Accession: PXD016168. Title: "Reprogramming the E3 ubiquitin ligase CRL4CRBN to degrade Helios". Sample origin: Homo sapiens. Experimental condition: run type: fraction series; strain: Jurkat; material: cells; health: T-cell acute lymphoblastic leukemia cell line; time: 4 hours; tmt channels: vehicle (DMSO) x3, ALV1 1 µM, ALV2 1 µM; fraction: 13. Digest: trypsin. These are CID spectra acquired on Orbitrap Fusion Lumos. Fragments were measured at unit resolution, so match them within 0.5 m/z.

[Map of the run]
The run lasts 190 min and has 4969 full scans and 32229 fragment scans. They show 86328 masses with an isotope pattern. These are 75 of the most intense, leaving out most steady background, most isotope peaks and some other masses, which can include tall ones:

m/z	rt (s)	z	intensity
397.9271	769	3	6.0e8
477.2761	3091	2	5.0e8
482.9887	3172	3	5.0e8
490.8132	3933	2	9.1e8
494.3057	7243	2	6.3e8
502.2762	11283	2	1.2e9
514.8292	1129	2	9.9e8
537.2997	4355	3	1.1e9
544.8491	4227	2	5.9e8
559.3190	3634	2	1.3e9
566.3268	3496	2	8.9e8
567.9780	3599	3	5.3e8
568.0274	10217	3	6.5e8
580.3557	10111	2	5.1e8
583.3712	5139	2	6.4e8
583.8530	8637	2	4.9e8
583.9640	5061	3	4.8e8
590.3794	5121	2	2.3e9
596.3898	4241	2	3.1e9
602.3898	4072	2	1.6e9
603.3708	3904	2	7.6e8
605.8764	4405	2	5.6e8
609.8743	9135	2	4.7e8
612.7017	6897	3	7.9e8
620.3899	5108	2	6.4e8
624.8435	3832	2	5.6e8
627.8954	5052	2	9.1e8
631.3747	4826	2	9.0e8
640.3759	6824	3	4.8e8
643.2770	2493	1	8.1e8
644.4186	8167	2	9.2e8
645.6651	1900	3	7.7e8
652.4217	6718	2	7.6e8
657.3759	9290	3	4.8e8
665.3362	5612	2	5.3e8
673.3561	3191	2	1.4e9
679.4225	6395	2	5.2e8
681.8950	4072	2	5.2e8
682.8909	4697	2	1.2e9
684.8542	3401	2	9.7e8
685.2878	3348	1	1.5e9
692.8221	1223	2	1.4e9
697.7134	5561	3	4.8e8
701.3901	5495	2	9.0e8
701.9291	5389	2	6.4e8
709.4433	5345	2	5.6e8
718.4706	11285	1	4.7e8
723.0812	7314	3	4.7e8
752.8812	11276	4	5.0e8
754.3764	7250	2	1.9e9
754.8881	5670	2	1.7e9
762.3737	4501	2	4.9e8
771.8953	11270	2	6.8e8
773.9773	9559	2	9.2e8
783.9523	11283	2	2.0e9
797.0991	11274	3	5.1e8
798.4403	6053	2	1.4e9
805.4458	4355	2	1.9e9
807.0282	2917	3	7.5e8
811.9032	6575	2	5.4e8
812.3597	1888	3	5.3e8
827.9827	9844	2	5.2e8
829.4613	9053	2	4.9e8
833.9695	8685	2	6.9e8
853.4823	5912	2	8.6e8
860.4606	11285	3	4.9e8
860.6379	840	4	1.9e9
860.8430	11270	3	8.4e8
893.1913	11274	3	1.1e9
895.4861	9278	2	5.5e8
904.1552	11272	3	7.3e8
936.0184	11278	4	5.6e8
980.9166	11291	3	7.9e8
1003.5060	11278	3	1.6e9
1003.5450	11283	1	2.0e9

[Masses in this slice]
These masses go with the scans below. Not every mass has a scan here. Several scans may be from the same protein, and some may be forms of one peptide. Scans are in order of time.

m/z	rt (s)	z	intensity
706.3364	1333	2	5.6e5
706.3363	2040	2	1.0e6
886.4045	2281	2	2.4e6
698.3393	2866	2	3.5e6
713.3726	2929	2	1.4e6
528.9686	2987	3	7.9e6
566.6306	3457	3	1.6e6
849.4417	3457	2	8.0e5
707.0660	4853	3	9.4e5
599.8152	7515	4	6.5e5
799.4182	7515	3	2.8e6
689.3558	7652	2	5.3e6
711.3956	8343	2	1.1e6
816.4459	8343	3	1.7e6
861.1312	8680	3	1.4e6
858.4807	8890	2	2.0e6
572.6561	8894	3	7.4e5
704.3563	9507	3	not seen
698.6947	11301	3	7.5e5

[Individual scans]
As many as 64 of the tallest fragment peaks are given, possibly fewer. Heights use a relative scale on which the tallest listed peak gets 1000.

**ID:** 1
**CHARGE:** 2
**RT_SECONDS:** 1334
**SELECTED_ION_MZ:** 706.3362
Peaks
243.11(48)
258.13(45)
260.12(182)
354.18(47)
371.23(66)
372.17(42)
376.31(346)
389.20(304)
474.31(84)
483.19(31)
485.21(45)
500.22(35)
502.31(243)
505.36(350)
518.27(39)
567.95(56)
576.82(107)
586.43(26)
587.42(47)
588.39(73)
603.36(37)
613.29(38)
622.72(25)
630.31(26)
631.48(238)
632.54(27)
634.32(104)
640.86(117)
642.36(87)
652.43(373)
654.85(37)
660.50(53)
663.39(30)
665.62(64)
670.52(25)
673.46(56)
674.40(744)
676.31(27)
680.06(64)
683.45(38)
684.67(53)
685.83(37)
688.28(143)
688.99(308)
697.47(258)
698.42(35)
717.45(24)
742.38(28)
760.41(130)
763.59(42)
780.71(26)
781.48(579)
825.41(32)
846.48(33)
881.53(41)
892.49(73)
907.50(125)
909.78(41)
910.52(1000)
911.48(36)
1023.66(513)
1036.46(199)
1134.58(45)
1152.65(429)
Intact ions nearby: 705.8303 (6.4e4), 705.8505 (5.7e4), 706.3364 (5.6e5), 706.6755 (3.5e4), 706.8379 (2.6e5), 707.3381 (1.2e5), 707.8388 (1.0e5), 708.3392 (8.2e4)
Call: MQEIEEM(ox)EK(tmt)
Confidence: very strong
Protein: SRSF protein kinase 1 (SRPK1, Q96SB4)
Fragment assignments: 376.31 -> y1, 505.36 -> y2, 652.43 -> y3, 781.48 -> y4, 910.52 -> y5, 1023.66 -> y6, 1152.65 -> y7, 576.82 -> y7^2, 640.86 -> y8^2, 260.12 -> b2, 389.20 -> b3, 502.31 -> b4, 631.48 -> b5, 760.41 -> b6, 907.50 -> b7, 1036.46 -> b8, 634.32 -> y3-H2O, 892.49 -> y5-H2O, 1134.58 -> y7-H2O, 243.11 -> b2-NH3, 371.23 -> b3-H2O, 485.21 -> b4-NH3, 613.29 -> b5-H2O, 742.38 -> b6-H2O, 474.31 -> a4, 603.36 -> a5, 697.47 -> p-H2O^2, 632.54 -> b5 13C, 911.48 -> y5 13C

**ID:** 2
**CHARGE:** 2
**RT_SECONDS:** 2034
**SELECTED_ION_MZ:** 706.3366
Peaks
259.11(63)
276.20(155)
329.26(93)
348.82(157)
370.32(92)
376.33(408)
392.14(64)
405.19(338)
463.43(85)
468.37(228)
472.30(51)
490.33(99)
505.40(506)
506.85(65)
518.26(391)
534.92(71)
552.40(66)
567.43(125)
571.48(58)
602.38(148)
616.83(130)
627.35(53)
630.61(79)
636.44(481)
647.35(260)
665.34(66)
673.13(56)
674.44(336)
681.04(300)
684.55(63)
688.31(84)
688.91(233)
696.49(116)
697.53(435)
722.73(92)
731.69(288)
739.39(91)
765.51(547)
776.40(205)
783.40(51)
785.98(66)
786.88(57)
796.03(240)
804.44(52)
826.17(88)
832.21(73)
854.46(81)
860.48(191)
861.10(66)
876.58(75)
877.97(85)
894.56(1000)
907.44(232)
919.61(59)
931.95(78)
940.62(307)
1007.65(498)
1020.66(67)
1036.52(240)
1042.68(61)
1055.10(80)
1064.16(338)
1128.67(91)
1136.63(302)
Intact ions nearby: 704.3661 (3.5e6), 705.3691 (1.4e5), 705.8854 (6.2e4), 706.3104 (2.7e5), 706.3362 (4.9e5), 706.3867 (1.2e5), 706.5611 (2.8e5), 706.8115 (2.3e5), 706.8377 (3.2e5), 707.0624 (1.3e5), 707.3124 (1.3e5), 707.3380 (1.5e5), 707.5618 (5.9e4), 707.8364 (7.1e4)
Same precursor as scan 1, but 12 min later. A modification may sit on another residue here, which would move the fragments between the two sites. The peaks in common include scan 1's b7, b8, y1 and y2.
Call: M(ox)QEIEEMEK(tmt)
Confidence: very strong
Protein: SRSF protein kinase 1 (SRPK1, Q96SB4)
Fragment assignments: 376.33 -> y1, 505.40 -> y2, 636.44 -> y3, 765.51 -> y4, 894.56 -> y5, 1007.65 -> y6, 1136.63 -> y7, 276.20 -> b2, 405.19 -> b3, 518.26 -> b4, 647.35 -> b5, 776.40 -> b6, 907.44 -> b7, 1036.52 -> b8, 876.58 -> y5-H2O, 259.11 -> b2-NH3, 490.33 -> a4, 697.53 -> p-H2O^2

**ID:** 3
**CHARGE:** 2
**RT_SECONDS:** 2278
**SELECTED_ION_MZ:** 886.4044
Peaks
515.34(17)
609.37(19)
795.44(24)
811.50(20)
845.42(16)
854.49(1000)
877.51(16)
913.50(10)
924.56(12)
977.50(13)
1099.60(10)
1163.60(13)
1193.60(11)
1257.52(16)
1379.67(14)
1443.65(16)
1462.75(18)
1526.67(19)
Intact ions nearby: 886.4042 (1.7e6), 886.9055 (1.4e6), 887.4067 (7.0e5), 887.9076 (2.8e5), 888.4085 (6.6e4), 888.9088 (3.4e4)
Call: (tmt)-VGEGM(ox)EEGEFSEAR
Confidence: strong
Protein: Tubulin alpha-1A chain (TUBA1A, Q71U36) (or a close relative)
Fragment assignments: 609.37 -> y5, 795.44 -> y7, 515.34 -> b3, 977.50 -> b7, 1163.60 -> b9, 1379.67 -> b11-H2O

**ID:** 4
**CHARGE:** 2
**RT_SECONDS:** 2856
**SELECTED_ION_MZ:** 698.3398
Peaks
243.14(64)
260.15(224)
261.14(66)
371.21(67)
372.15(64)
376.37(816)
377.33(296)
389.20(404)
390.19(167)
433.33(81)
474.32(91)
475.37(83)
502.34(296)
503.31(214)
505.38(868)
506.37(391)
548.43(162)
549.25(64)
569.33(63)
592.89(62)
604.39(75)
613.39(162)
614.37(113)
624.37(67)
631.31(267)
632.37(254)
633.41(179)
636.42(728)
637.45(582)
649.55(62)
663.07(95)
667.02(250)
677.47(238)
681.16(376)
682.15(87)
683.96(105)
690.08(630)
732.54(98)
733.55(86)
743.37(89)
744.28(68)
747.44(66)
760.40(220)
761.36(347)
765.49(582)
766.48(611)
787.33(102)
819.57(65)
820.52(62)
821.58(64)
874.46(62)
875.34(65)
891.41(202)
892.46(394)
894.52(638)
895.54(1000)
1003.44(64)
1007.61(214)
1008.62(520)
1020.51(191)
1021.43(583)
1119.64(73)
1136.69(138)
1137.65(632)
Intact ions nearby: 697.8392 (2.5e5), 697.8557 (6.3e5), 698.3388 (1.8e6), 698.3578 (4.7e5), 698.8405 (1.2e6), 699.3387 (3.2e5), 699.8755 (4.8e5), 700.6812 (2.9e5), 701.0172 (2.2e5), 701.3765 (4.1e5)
Compared with scan 1, this peptide measures about 15.99 Da lighter. Recurring here: that scan's b2, b3, b4, b5, b6, y1 and y2. Shifted by that mass: scan 1's b7 to 891.41, b8 to 1020.51, y3 to 636.42, y4 to 765.49, y5 to 894.52.
Call: MQEIEEMEK(tmt)
Confidence: very strong
Protein: SRSF protein kinase 1 (SRPK1, Q96SB4)
Fragment assignments: 376.37 -> y1, 505.38 -> y2, 636.42 -> y3, 765.49 -> y4, 894.52 -> y5, 1007.61 -> y6, 1136.69 -> y7, 260.15 -> b2, 389.20 -> b3, 502.34 -> b4, 631.31 -> b5, 760.40 -> b6, 891.41 -> b7, 1020.51 -> b8, 747.44 -> y4-H2O, 1119.64 -> y7-NH3, 243.14 -> b2-NH3, 371.21 -> b3-H2O, 613.39 -> b5-H2O, 743.37 -> b6-NH3, 874.46 -> b7-NH3, 1003.44 -> b8-NH3, 474.32 -> a4, 377.33 -> y1 13C, 506.37 -> y2 13C

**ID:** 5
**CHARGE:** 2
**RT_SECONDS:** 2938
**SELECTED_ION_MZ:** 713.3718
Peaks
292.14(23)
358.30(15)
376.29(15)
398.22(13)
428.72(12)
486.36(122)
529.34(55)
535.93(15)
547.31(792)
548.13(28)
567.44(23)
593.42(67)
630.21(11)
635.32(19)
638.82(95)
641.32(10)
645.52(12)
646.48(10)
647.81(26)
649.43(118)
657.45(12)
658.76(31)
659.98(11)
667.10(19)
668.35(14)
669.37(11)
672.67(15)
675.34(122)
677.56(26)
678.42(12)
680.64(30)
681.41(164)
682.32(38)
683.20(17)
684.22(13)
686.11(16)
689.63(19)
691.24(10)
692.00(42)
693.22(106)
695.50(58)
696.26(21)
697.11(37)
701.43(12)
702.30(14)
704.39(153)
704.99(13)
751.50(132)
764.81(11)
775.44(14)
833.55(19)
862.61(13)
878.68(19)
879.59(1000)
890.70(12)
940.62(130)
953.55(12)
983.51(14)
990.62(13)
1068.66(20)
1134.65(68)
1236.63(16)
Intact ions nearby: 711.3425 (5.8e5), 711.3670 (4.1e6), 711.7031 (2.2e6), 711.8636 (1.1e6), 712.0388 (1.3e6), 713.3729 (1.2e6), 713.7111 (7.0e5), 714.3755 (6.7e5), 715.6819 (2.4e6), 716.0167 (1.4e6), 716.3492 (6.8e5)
Call: (tmt)-QQPPAQPGTC(cam)I
Confidence: very strong
Protein: Attractin (ATRN, O75882)
Fragment assignments: 292.14 -> y2, 547.31 -> y5, 675.34 -> y6, 940.62 -> y9, 486.36 -> b2, 680.64 -> b4, 751.50 -> b5, 879.59 -> b6, 1134.65 -> b9, 529.34 -> y5-H2O, 704.39 -> p-H2O^2, 548.13 -> y5 13C

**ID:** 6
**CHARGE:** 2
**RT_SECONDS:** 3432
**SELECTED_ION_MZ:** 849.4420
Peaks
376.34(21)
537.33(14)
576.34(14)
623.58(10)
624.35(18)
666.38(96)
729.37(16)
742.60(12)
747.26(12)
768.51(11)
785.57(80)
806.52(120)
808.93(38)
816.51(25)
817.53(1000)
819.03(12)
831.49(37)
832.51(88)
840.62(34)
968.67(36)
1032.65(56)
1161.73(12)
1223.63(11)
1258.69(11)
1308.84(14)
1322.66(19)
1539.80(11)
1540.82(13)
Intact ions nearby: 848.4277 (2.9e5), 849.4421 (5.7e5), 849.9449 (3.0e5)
Call: (tmt)-C(cam)FEPANQM(ox)VK(tmt)
Confidence: strong
Protein: Tubulin alpha-1A chain (TUBA1A, Q71U36) (or a close relative)
Fragment assignments: 376.34 -> y1, 1032.65 -> y7, 537.33 -> b2, 666.38 -> b3, 1223.63 -> b8, 1322.66 -> b9, 816.51 -> b5-H2O, 817.53 -> b5-NH3, 806.52 -> a5, 840.62 -> p-H2O^2

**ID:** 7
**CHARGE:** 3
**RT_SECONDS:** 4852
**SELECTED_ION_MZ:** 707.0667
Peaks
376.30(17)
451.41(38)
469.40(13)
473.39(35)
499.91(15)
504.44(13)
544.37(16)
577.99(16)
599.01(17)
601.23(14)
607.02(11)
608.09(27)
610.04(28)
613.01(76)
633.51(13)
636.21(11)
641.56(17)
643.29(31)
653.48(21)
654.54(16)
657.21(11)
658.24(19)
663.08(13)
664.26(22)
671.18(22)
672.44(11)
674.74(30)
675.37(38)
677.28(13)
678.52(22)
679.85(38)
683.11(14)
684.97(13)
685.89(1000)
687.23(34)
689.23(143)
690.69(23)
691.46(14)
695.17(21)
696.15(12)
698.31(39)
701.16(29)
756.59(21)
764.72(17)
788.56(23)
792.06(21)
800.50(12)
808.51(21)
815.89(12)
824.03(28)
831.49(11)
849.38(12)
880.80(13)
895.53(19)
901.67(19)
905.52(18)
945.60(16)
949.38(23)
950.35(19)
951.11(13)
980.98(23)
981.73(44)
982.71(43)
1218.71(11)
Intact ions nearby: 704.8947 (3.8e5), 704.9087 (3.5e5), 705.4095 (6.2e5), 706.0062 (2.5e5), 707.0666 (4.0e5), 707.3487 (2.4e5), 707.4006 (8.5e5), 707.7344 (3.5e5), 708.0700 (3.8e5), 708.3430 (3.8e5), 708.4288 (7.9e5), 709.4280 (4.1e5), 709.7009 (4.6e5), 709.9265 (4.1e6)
Call: (tmt)-EGQK(tmt)PPEGFM(ox)APK(tmt)
Confidence: very strong
Protein: Bifunctional 3'-phosphoadenosine 5'-phosphosulfate synthase 1 (PAPSS1, O43252)
Fragment assignments: 473.39 -> y2, 610.04 -> y9^2, 451.41 -> b4^2, 613.01 -> b7^2, 824.03 -> b11^2, 701.16 -> p-H2O^3

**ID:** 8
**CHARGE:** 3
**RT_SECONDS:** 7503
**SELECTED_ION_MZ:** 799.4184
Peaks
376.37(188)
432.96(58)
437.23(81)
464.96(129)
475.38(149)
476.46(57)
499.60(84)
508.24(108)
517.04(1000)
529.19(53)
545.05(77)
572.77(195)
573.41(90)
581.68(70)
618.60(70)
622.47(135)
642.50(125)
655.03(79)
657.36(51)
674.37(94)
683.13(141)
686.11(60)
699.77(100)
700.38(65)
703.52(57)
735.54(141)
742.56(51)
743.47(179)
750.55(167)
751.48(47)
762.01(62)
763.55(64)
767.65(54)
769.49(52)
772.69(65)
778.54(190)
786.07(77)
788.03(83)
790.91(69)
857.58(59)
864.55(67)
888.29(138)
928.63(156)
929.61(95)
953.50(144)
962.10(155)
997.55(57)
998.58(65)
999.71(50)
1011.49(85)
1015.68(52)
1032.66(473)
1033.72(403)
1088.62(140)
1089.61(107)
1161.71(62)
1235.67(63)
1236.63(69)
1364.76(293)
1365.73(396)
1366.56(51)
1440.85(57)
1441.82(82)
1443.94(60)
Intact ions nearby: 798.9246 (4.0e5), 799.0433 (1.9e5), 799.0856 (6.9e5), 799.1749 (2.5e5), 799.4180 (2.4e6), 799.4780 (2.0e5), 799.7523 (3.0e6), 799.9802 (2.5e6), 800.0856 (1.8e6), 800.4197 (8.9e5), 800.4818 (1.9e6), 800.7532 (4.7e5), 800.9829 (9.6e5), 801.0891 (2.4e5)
Compared with scan 6, the neutral mass is about 698.36 Da heavier. The peaks in common include scan 6's y1 and y7. Moved by the same mass: scan 6's b2 to 1235.67 (b9 here), b3 to 1364.76 (b10 here).
Call: (tmt)-VAEITNAC(cam)FEPANQM(ox)VK(tmt)
Confidence: very strong
Protein: Tubulin alpha-1A chain (TUBA1A, Q71U36) (or a close relative)
Fragment assignments: 376.37 -> y1, 475.38 -> y2, 622.47 -> y3, 750.55 -> y4, 864.55 -> y5, 432.96 -> y5^2, 1032.66 -> y7, 517.04 -> y7^2, 1161.71 -> y8, 581.68 -> y8^2, 655.03 -> y9^2, 642.50 -> b4, 743.47 -> b5, 857.58 -> b6, 928.63 -> b7, 464.96 -> b7^2, 1088.62 -> b8, 545.05 -> b8^2, 1235.67 -> b9, 618.60 -> b9^2, 1364.76 -> b10, 683.13 -> b10^2, 888.29 -> b14^2, 1015.68 -> y7-NH3, 476.46 -> y2 13C, 751.48 -> y4 13C, 929.61 -> b7 13C, 1089.61 -> b8 13C

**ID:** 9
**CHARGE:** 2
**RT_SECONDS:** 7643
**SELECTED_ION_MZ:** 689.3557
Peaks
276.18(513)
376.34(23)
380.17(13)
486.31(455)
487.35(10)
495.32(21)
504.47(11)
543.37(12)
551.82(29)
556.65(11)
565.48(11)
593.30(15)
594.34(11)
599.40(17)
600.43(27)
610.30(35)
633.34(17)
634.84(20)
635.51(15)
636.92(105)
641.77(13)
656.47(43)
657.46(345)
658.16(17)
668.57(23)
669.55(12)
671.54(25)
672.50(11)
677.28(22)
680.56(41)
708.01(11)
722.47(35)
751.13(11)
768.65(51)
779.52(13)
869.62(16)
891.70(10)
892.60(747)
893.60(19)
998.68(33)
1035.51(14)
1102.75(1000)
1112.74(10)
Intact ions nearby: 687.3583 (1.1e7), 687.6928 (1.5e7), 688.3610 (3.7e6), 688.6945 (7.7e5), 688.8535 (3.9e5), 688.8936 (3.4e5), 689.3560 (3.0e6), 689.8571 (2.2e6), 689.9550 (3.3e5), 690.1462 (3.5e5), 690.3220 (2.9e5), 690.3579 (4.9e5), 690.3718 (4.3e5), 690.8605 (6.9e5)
Call: (tmt)-SNYQGLPLPC(cam)
Confidence: very strong
Protein: SRSF protein kinase 1 (SRPK1, Q96SB4)
Fragment assignments: 276.18 -> y2, 486.31 -> y4, 656.47 -> y6, 722.47 -> b4, 779.52 -> b5, 892.60 -> b6, 1102.75 -> b8, 680.56 -> p-H2O^2, 487.35 -> y4 13C, 893.60 -> b6 13C

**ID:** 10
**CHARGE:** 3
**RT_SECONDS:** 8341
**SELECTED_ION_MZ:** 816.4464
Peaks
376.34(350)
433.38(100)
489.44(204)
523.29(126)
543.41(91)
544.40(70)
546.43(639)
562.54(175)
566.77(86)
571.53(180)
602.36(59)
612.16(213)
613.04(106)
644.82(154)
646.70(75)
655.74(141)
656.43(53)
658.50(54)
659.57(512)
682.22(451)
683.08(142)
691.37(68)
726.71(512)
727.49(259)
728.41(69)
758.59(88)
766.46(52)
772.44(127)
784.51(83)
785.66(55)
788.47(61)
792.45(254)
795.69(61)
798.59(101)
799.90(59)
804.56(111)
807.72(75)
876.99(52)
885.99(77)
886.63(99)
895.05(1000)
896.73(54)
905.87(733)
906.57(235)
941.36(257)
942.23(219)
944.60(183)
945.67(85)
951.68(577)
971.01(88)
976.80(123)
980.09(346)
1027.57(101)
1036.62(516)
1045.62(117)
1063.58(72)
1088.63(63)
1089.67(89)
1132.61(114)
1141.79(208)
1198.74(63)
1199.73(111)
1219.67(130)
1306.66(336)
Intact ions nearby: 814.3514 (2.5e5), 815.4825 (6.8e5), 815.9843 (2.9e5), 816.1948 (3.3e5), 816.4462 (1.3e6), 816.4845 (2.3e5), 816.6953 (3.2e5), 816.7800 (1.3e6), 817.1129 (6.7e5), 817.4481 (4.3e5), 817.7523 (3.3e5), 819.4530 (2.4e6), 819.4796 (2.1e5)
Call: (tmt)-QLMEQDASSSPSAQVIGLK(tmt)
Confidence: very strong
Protein: Oxysterol-binding protein-related protein 3 (OSBPL3, Q9H4L5)
Fragment assignments: 376.34 -> y1, 489.44 -> y2, 546.43 -> y3, 659.57 -> y4, 758.59 -> y5, 886.63 -> y6, 1141.79 -> y9, 571.53 -> y9^2, 658.50 -> y11^2, 602.36 -> b3, 1132.61 -> b8, 1219.67 -> b9, 1306.66 -> b10, 895.05 -> b15^2, 951.68 -> b16^2, 980.09 -> b17^2, 1036.62 -> b18^2, 562.54 -> y9-H2O^2, 644.82 -> b10-H2O^2, 772.44 -> b13-H2O^2, 885.99 -> b15-H2O^2, 971.01 -> b17-H2O^2, 523.29 -> b7^2 or y8^2, 1027.57 -> b7-H2O or b18-H2O^2, 1045.62 -> b7 or y18^2

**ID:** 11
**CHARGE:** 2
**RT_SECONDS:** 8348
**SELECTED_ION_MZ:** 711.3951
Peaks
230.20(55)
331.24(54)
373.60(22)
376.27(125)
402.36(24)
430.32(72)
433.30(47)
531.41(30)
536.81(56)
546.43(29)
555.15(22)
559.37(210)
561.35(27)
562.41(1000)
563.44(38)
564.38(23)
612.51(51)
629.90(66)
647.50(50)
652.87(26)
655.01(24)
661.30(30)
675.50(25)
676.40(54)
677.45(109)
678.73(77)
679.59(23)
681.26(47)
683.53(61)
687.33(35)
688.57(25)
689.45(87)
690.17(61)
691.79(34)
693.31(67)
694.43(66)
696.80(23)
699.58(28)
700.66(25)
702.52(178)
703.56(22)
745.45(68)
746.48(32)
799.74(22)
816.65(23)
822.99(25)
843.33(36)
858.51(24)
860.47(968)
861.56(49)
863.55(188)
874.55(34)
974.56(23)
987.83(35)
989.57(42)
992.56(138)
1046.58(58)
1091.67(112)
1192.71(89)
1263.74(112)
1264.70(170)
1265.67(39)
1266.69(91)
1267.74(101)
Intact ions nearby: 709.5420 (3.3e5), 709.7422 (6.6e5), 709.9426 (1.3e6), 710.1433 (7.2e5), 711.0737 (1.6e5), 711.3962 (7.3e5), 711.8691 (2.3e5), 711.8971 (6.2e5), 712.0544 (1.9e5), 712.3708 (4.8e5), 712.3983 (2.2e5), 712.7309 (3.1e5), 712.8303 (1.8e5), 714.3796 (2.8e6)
Call: (tmt)-TVEWDWK(tmt)
Confidence: very strong
Protein: SUMO-interacting motif-containing protein 1 (SIMC1, Q8NDZ2)
Fragment assignments: 376.27 -> y1, 562.41 -> y2, 677.45 -> y3, 863.55 -> y4, 992.56 -> y5, 1091.67 -> y6, 546.43 -> y6^2, 331.24 -> b1, 430.32 -> b2, 559.37 -> b3, 745.45 -> b4, 860.47 -> b5, 1046.58 -> b6, 974.56 -> y5-H2O, 402.36 -> a2, 531.41 -> a3, 702.52 -> p-H2O^2, 563.44 -> y2 13C, 746.48 -> b4 13C, 861.56 -> b5 13C

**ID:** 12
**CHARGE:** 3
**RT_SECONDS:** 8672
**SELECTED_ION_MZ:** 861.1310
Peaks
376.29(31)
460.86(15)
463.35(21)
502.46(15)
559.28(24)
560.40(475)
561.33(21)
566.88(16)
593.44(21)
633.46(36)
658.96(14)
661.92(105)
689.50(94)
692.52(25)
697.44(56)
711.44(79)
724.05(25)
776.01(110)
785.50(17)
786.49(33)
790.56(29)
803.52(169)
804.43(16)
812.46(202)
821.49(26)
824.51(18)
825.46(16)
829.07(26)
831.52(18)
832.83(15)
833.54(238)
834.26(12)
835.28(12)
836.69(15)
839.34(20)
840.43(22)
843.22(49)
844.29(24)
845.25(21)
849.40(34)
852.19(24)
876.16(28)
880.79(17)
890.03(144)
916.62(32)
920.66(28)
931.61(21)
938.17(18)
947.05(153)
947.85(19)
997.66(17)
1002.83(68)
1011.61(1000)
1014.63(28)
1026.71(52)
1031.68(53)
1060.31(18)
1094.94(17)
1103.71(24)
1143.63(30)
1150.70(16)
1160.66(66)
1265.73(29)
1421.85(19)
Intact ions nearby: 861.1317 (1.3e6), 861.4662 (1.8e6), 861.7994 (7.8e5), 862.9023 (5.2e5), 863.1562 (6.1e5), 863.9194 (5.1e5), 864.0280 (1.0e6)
Call: (tmt)-LHIVEVTEDGVEDLNEPSK(tmt)
Confidence: very strong
Protein: Eomesodermin homolog (EOMES, O95936)
Fragment assignments: 376.29 -> y1, 463.35 -> y2, 560.40 -> y3, 689.50 -> y4, 803.52 -> y5, 916.62 -> y6, 1031.68 -> y7, 1160.66 -> y8, 593.44 -> b3, 692.52 -> b4, 821.49 -> b5, 920.66 -> b6, 1150.70 -> b8, 1265.73 -> b9, 633.46 -> b9^2, 661.92 -> b10^2, 1421.85 -> b11, 711.44 -> b11^2, 776.01 -> b12^2, 833.54 -> b13^2, 890.03 -> b14^2, 947.05 -> b15^2, 1011.61 -> b16^2, 1103.71 -> b18^2, 786.49 -> y5-NH3, 1014.63 -> y7-NH3, 1143.63 -> y8-NH3, 561.33 -> y3 13C, 804.43 -> y5 13C

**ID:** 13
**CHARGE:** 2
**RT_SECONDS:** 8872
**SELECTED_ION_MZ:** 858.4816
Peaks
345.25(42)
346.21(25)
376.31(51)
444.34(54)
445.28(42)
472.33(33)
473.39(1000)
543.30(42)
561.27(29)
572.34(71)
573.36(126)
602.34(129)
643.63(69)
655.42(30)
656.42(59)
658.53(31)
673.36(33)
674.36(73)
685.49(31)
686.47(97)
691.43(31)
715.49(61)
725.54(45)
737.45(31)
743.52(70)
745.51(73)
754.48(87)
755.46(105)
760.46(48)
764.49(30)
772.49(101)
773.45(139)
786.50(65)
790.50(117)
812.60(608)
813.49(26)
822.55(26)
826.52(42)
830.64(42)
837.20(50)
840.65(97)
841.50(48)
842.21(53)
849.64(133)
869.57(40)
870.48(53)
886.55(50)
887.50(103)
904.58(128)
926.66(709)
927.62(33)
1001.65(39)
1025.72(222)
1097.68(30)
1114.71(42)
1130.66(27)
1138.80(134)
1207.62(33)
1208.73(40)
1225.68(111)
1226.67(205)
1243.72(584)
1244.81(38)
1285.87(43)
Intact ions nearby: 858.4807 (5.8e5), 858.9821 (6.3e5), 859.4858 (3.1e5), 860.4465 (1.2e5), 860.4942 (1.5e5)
Call: STAGNFLVNPLEPK(tmt)
Confidence: very strong
Protein: SRSF protein kinase 1 (SRPK1, Q96SB4)
Fragment assignments: 376.31 -> y1, 473.39 -> y2, 602.34 -> y3, 715.49 -> y4, 812.60 -> y5, 926.66 -> y6, 1025.72 -> y7, 1138.80 -> y8, 1285.87 -> y9, 764.49 -> y12^2, 691.43 -> b7, 790.50 -> b8, 904.58 -> b9, 1001.65 -> b10, 1114.71 -> b11, 1243.72 -> b12, 561.27 -> b6-NH3, 673.36 -> b7-H2O, 674.36 -> b7-NH3, 772.49 -> b8-H2O, 773.45 -> b8-NH3, 886.55 -> b9-H2O, 887.50 -> b9-NH3, 1097.68 -> b11-NH3, 1225.68 -> b12-H2O, 1226.67 -> b12-NH3, 849.64 -> p-H2O^2, 813.49 -> y5 13C, 927.62 -> y6 13C, 1244.81 -> b12 13C

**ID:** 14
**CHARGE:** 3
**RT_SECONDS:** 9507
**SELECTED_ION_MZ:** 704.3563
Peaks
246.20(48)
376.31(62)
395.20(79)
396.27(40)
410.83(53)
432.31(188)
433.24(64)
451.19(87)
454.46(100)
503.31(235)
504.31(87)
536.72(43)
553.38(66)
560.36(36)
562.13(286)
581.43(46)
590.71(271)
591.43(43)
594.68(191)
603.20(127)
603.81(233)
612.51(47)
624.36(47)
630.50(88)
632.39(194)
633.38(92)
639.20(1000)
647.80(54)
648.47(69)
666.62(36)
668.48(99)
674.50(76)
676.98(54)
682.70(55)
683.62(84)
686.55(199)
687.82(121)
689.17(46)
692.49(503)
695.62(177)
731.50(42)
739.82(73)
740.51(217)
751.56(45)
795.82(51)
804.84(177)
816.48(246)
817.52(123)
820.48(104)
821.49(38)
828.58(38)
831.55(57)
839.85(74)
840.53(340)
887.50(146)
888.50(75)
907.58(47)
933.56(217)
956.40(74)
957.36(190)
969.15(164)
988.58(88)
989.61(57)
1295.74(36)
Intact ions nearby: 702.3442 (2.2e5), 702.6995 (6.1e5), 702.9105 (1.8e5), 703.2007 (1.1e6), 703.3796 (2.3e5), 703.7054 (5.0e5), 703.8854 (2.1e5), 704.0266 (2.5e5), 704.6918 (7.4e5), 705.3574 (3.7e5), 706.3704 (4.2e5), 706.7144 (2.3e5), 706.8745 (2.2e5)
Call: (tmt)-AVC(cam)M(ox)LSN(deam)TTAIAEAWAR
Confidence: strong
Protein: Tubulin alpha-1A chain (TUBA1A, Q71U36) (or a close relative)
Fragment assignments: 246.20 -> y2, 432.31 -> y3, 503.31 -> y4, 632.39 -> y5, 816.48 -> y7, 887.50 -> y8, 988.58 -> y9, 603.20 -> y11^2, 560.36 -> b3, 820.48 -> b5, 907.58 -> b6, 454.46 -> b6^2, 562.13 -> b8^2, 1295.74 -> b10, 648.47 -> b10^2, 740.51 -> b12^2, 804.84 -> b13^2, 840.53 -> b14^2, 933.56 -> b15^2, 969.15 -> b16^2, 553.38 -> b8-H2O^2, 603.81 -> b9-H2O^2, 639.20 -> b10-H2O^2, 731.50 -> b12-H2O^2, 831.55 -> b14-H2O^2, 433.24 -> y3 13C, 504.31 -> y4 13C, 633.38 -> y5 13C, 817.52 -> y7 13C, 821.49 -> b5 13C, 888.50 -> y8 13C, 989.61 -> y9 13C

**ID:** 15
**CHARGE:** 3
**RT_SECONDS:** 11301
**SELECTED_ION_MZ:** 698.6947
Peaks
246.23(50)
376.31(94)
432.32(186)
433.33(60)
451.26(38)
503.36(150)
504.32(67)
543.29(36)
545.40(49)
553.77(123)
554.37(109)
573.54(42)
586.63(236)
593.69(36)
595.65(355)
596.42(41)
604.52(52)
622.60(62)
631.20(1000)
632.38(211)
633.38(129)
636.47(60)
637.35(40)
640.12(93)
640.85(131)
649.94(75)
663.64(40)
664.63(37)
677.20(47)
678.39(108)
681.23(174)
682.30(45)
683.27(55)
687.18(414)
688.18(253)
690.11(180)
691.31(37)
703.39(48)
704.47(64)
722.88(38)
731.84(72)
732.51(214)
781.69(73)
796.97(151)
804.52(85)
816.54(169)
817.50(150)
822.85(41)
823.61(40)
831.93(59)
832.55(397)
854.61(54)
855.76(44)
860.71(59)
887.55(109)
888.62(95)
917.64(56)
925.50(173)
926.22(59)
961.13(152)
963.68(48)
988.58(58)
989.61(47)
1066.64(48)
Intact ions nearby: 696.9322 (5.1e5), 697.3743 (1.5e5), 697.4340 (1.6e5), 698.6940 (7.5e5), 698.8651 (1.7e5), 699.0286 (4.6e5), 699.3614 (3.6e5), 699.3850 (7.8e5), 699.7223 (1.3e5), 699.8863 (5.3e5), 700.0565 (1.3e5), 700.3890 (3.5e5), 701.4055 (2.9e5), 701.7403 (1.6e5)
Compared with scan 14, this peptide measures about 16.98 Da lighter. The peaks in common include scan 14's y2, y3, y4, y5, y7 and y8. Shifted by that mass, divided by the ion's charge: scan 14's b8^2 to 553.77, b10^2 to 640.12.
Call: (tmt)-AVC(cam)MLSNTTAIAEAWAR
Confidence: strong
Protein: Tubulin alpha-1A chain (TUBA1A, Q71U36) (or a close relative)
Fragment assignments: 246.23 -> y2, 432.32 -> y3, 503.36 -> y4, 632.38 -> y5, 703.39 -> y6, 816.54 -> y7, 887.55 -> y8, 804.52 -> b5, 553.77 -> b8^2, 604.52 -> b9^2, 640.12 -> b10^2, 595.65 -> b9-H2O^2, 631.20 -> b10-H2O^2, 433.33 -> y3 13C, 504.32 -> y4 13C

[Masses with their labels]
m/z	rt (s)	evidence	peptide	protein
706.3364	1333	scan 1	MQEIEEM(ox)EK(tmt)	SRPK1
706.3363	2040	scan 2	M(ox)QEIEEMEK(tmt)	SRPK1
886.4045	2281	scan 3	(tmt)-VGEGM(ox)EEGEFSEAR	TUBA1A (or a close relative)
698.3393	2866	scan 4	MQEIEEMEK(tmt)	SRPK1
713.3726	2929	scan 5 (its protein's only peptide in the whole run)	(tmt)-QQPPAQPGTC(cam)I	ATRN (rests on one peptide)
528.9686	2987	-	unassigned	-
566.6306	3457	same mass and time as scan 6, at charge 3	(tmt)-C(cam)FEPANQM(ox)VK(tmt)	TUBA1A (or a close relative)
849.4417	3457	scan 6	(tmt)-C(cam)FEPANQM(ox)VK(tmt)	TUBA1A (or a close relative)
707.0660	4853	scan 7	(tmt)-EGQK(tmt)PPEGFM(ox)APK(tmt)	PAPSS1
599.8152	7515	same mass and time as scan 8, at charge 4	(tmt)-VAEITNAC(cam)FEPANQM(ox)VK(tmt)	TUBA1A (or a close relative)
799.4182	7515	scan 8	(tmt)-VAEITNAC(cam)FEPANQM(ox)VK(tmt)	TUBA1A (or a close relative)
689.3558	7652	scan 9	(tmt)-SNYQGLPLPC(cam)	SRPK1
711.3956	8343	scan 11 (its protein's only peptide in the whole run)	(tmt)-TVEWDWK(tmt)	SIMC1 (rests on one peptide)
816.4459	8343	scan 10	(tmt)-QLMEQDASSSPSAQVIGLK(tmt)	OSBPL3
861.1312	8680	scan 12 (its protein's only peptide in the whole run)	(tmt)-LHIVEVTEDGVEDLNEPSK(tmt)	EOMES (rests on one peptide)
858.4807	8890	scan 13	STAGNFLVNPLEPK(tmt)	SRPK1
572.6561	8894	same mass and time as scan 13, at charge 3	STAGNFLVNPLEPK(tmt)	SRPK1
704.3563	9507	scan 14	(tmt)-AVC(cam)M(ox)LSN(deam)TTAIAEAWAR	TUBA1A (or a close relative)
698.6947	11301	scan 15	(tmt)-AVC(cam)MLSNTTAIAEAWAR	TUBA1A (or a close relative)

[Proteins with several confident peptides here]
- Scans 1, 2, 4, 9 and 13: 3 peptides of SRSF protein kinase 1 (SRPK1, Q96SB4). These scans cover residues 179-188, 286-294 and 473-486 of its 655 residues.
- Scans 3, 6, 8, 14 and 15: 4 peptides of Tubulin alpha-1A chain (TUBA1A, Q71U36). These scans cover residues 288-304, 374-390 and 409-422 of its 451 residues. Each could also come from a close relative.